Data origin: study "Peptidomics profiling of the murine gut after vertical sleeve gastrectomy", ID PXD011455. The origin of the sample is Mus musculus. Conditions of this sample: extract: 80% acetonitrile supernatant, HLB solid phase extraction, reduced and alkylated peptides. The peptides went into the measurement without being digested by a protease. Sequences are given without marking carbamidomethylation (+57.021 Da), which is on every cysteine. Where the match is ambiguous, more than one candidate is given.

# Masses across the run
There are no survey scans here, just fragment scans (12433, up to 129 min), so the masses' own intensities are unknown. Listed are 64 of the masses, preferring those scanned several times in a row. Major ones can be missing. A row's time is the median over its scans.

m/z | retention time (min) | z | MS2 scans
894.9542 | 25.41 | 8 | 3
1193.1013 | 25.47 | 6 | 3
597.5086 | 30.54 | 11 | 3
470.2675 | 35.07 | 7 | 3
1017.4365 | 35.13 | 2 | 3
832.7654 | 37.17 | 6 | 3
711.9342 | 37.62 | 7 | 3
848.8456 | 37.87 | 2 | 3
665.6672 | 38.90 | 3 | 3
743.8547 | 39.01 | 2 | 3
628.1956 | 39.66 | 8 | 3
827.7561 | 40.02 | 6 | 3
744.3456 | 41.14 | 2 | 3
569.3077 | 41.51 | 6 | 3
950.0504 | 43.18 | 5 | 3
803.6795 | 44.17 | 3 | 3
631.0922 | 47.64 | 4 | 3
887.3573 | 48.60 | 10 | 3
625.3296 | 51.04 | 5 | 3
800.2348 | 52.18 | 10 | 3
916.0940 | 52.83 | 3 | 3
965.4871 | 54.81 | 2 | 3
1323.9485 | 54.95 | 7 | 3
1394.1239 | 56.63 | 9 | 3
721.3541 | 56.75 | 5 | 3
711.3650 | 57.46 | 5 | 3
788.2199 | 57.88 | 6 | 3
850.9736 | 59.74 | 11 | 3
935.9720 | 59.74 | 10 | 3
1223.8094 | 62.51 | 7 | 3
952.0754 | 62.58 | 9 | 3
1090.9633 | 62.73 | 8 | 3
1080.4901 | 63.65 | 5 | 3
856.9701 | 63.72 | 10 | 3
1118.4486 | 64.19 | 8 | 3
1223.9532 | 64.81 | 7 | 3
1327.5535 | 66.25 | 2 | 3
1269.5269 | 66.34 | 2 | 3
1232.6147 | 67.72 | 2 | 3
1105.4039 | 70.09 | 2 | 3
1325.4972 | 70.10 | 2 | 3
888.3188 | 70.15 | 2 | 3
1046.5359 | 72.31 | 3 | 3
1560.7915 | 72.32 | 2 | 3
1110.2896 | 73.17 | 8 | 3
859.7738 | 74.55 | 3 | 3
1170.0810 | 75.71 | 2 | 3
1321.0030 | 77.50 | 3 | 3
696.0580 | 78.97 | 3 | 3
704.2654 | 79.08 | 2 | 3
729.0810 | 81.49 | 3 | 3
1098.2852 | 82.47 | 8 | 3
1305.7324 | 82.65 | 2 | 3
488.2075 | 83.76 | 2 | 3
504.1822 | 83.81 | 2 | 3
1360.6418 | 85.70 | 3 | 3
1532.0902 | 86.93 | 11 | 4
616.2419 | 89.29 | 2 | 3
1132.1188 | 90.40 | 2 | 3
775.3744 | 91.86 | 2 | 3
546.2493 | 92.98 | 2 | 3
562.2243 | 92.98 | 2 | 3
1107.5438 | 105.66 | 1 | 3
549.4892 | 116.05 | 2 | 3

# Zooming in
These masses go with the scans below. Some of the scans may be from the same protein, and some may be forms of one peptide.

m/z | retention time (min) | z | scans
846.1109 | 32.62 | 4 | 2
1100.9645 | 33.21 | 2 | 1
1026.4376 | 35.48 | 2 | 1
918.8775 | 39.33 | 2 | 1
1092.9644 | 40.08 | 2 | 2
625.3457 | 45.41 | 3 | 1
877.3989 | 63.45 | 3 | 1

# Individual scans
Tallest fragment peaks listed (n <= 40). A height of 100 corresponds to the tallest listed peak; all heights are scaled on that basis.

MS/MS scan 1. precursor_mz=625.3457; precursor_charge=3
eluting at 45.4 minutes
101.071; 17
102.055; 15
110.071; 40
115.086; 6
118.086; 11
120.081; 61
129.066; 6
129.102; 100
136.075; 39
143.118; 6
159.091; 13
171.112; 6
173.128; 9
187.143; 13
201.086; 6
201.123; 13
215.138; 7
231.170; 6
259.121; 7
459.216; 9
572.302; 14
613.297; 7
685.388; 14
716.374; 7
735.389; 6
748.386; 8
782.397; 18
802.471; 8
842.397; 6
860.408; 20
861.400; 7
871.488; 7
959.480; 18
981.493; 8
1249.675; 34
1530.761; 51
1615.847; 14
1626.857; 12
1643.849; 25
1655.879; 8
Best match: ATKADGSTQVIDTKNILV (prob. 90%)
Peak identities: 1530.761 = b15; 1643.849 = b16; 860.408 = b9; 959.480 = b10; 101.071 = Imm-Q; 685.388 = y13-18^2; 1626.857 = b16-17; 118.086 = y1; 459.216 = int(DTKN); 802.471 = y7; 613.297 = b7-18; 231.170 = y2; 842.397 = b9-18

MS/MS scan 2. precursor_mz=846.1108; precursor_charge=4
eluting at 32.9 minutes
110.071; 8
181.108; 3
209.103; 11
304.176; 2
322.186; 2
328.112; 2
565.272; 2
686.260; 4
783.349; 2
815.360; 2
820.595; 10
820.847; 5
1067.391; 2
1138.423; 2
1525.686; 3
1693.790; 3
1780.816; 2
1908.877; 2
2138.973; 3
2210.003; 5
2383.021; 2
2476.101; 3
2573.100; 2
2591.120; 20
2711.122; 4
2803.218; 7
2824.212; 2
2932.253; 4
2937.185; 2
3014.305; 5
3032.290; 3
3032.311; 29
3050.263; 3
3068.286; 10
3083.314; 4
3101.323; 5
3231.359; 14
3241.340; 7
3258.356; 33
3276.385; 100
Best match: no confident match

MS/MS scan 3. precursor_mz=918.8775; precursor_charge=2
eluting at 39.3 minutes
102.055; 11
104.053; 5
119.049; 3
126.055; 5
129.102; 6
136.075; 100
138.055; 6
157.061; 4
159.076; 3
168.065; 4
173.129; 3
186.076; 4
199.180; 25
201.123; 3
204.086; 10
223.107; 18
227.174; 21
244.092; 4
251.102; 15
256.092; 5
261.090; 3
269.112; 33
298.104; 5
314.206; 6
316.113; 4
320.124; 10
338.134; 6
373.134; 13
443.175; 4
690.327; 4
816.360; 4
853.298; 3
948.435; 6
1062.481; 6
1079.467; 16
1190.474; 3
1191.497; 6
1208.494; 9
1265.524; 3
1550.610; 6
Best match: IISSSSDGSNMEGESSYS (prob. 99%)
Peak identities: 136.075 = Imm-Y; 269.112 = y2; 199.180 = a2; 227.174 = b2; 1079.467 = b11; 251.102 = y2-18; 102.055 = Imm-E; 1208.494 = b12; 314.206 = b3; 338.134 = y3-18; 1550.610 = b16-18; 298.104 = int(EGE-18); 104.053 = Imm-M; 316.113 = int(EGE); 690.327 = b7; 443.175 = y4; 173.129 = int(IS-28); 201.123 = int(IS); 261.090 = int(ME); 1265.524 = b13

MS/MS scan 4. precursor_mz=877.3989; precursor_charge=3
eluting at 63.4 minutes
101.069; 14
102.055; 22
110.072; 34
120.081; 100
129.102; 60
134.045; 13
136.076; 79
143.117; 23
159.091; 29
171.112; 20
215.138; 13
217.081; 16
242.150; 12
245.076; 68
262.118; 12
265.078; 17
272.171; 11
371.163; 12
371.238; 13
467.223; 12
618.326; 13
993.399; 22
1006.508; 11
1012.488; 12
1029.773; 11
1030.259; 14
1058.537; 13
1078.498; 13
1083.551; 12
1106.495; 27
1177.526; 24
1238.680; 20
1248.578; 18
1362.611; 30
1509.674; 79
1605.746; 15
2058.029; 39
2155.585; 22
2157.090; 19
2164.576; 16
Best match: FACEKNENLAANFLLQQNFDED (prob. 90%)
Peak identities: 120.081 = Imm-F; 1509.674 = b13; 245.076 = y2-18; 1362.611 = b12; 1106.495 = b9; 1177.526 = b10; 993.399 = b8; 102.055 = Imm-E; 1248.578 = b11; 1605.746 = b14-17; 134.045 = y1; 1078.498 = a9

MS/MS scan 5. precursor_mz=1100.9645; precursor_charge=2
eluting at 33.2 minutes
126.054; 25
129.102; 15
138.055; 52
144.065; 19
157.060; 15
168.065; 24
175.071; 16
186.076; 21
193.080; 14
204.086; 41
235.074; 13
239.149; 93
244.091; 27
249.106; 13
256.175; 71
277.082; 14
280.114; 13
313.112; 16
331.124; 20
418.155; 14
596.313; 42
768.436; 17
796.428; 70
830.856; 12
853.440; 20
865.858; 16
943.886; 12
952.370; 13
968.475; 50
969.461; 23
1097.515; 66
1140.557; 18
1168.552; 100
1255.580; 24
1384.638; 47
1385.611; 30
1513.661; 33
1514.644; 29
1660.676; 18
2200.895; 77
Best match: VRPQDSIGDEASEEM[+15.9949]SSSSSS (prob. 99%)
Peak identities: 1168.552 = b11; 239.149 = b2-17; 2200.895 = p; 256.175 = b2; 796.428 = b7; 1097.515 = b10; 968.475 = b9; 1384.638 = b13; 596.313 = b5; 1513.661 = b14; 244.091 = int(QD); 1255.580 = b12; 331.124 = int(QDS); 853.440 = b8; 1140.557 = a11; 768.436 = a7; 865.858 = b16-17^2; 175.071 = y2-18; 313.112 = int(QDS-18); 193.080 = y2; 277.082 = int(EM[+15.9949]); 235.074 = int(M[+15.9949]S); 280.114 = y3; 830.856 = b15^2

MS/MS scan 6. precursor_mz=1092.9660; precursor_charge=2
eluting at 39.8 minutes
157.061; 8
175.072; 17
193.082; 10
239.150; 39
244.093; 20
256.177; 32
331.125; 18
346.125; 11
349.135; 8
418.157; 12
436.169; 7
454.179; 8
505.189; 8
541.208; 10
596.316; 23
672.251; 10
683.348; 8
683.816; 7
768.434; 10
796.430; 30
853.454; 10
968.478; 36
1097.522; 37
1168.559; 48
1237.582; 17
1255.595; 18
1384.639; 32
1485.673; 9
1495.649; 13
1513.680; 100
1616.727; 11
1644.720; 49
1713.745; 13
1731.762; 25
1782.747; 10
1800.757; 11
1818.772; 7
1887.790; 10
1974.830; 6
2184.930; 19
Against scan 5, the neutral mass is about 16.00 Da lighter. The peaks in common include scan 5's b8, b9, b10, b11, b12, b13, b14 and y2.
Best match: VRPQDSIGDEASEEMSSSSSS (prob. 99%)
Peak identities: 1513.680 = b14; 1644.720 = b15; 1168.559 = b11; 239.150 = b2-17; 1097.522 = b10; 968.478 = b9; 1384.639 = b13; 256.177 = b2; 796.430 = b7; 1731.762 = b16; 596.316 = b5; 244.093 = int(QD); 2184.930 = p; 331.125 = int(QDS); 1255.595 = b12; 175.072 = y2-18; 1237.582 = b12-18; 1713.745 = b16-18; 1616.727 = a15; 346.125 = int(SEE); 1800.757 = b17-18; 193.082 = y2; 541.208 = y6; 853.454 = b8; 1887.790 = b18-18; 768.434 = a7; 672.251 = y7; 454.179 = y5; 683.348 = b6; 349.135 = y4-18; 683.816 = b13-18^2; 1818.772 = b17; 436.169 = y5-18; 1974.830 = b19-18

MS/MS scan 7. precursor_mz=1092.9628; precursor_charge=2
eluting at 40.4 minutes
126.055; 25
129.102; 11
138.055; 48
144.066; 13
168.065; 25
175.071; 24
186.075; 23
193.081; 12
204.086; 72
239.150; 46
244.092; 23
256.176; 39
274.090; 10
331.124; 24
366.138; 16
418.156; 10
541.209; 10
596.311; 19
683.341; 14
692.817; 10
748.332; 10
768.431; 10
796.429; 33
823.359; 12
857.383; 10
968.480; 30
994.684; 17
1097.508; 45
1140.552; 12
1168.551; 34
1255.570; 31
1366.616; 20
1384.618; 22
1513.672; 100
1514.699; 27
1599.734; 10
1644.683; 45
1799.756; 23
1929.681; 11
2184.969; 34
Same precursor as scan 6. Shared peaks include that scan's b9, b10, b11, b12, b13, b14, y2 and y6.
Best match: VRPQDSIGDEASEEMSSSSSS (prob. 99%)
Peak identities: 1513.672 = b14; 239.150 = b2-17; 1644.683 = b15; 1097.508 = b10; 256.176 = b2; 1168.551 = b11; 796.429 = b7; 1255.570 = b12; 968.480 = b9; 331.124 = int(QDS); 175.071 = y2-18; 244.092 = int(QD); 1384.618 = b13; 1366.616 = b13-18; 596.311 = b5; 683.341 = b6; 193.081 = y2; 1140.552 = a11; 541.209 = y6; 857.383 = b16-18^2; 768.431 = a7; 748.332 = b14-18^2; 692.817 = b13^2

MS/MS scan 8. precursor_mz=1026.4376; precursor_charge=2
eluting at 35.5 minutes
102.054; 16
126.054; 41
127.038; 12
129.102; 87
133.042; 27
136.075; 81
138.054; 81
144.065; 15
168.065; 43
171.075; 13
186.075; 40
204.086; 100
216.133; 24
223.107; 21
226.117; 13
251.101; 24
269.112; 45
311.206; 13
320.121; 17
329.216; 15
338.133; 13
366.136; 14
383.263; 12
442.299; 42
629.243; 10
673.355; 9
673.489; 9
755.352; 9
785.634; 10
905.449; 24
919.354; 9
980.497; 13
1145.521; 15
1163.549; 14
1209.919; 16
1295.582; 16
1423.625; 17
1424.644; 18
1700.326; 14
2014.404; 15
Against scan 3, this peptide measures about 215.12 Da heavier. Recurring here: scan 3's y2. Moved by the same mass: that scan's b2 to 442.299 (b4 here), b7 to 905.449 (b9 here), b12 to 1423.625 (b14 here).
Best match: SKIISSSSDGSNMEGESSYS (prob. 90%)
Peak identities: 136.075 = Imm-Y; 269.112 = y2; 442.299 = b4; 905.449 = b9; 251.101 = y2-18; 216.133 = b2; 1423.625 = b14; 102.054 = Imm-E; 329.216 = b3; 1145.521 = b12-18; 1163.549 = b12; 338.133 = y3-18; 311.206 = b3-18; 629.243 = y6

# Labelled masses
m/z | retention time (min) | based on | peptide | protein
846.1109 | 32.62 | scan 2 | unknown | -
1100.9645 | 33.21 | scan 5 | VRPQDSIGDEASEEM[+15.9949]SSSSSS | Svs4
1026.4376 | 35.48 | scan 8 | SKIISSSSDGSNMEGESSYS | Svs4
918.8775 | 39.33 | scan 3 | IISSSSDGSNMEGESSYS | Svs4
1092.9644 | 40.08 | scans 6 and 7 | VRPQDSIGDEASEEMSSSSSS | Svs4
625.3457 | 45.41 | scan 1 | ATKADGSTQVIDTKNILV | Dld
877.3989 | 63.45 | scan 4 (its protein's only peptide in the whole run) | FACEKNENLAANFLLQQNFDED | Rad23b (rests on one peptide)

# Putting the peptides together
- Scans 3, 5, 6, 7 and 8: 3 peptides of Seminal vesicle secretory protein 4 (Svs4, P18419). These scans cover residues 57-77 and 81-100 of its 113 residues.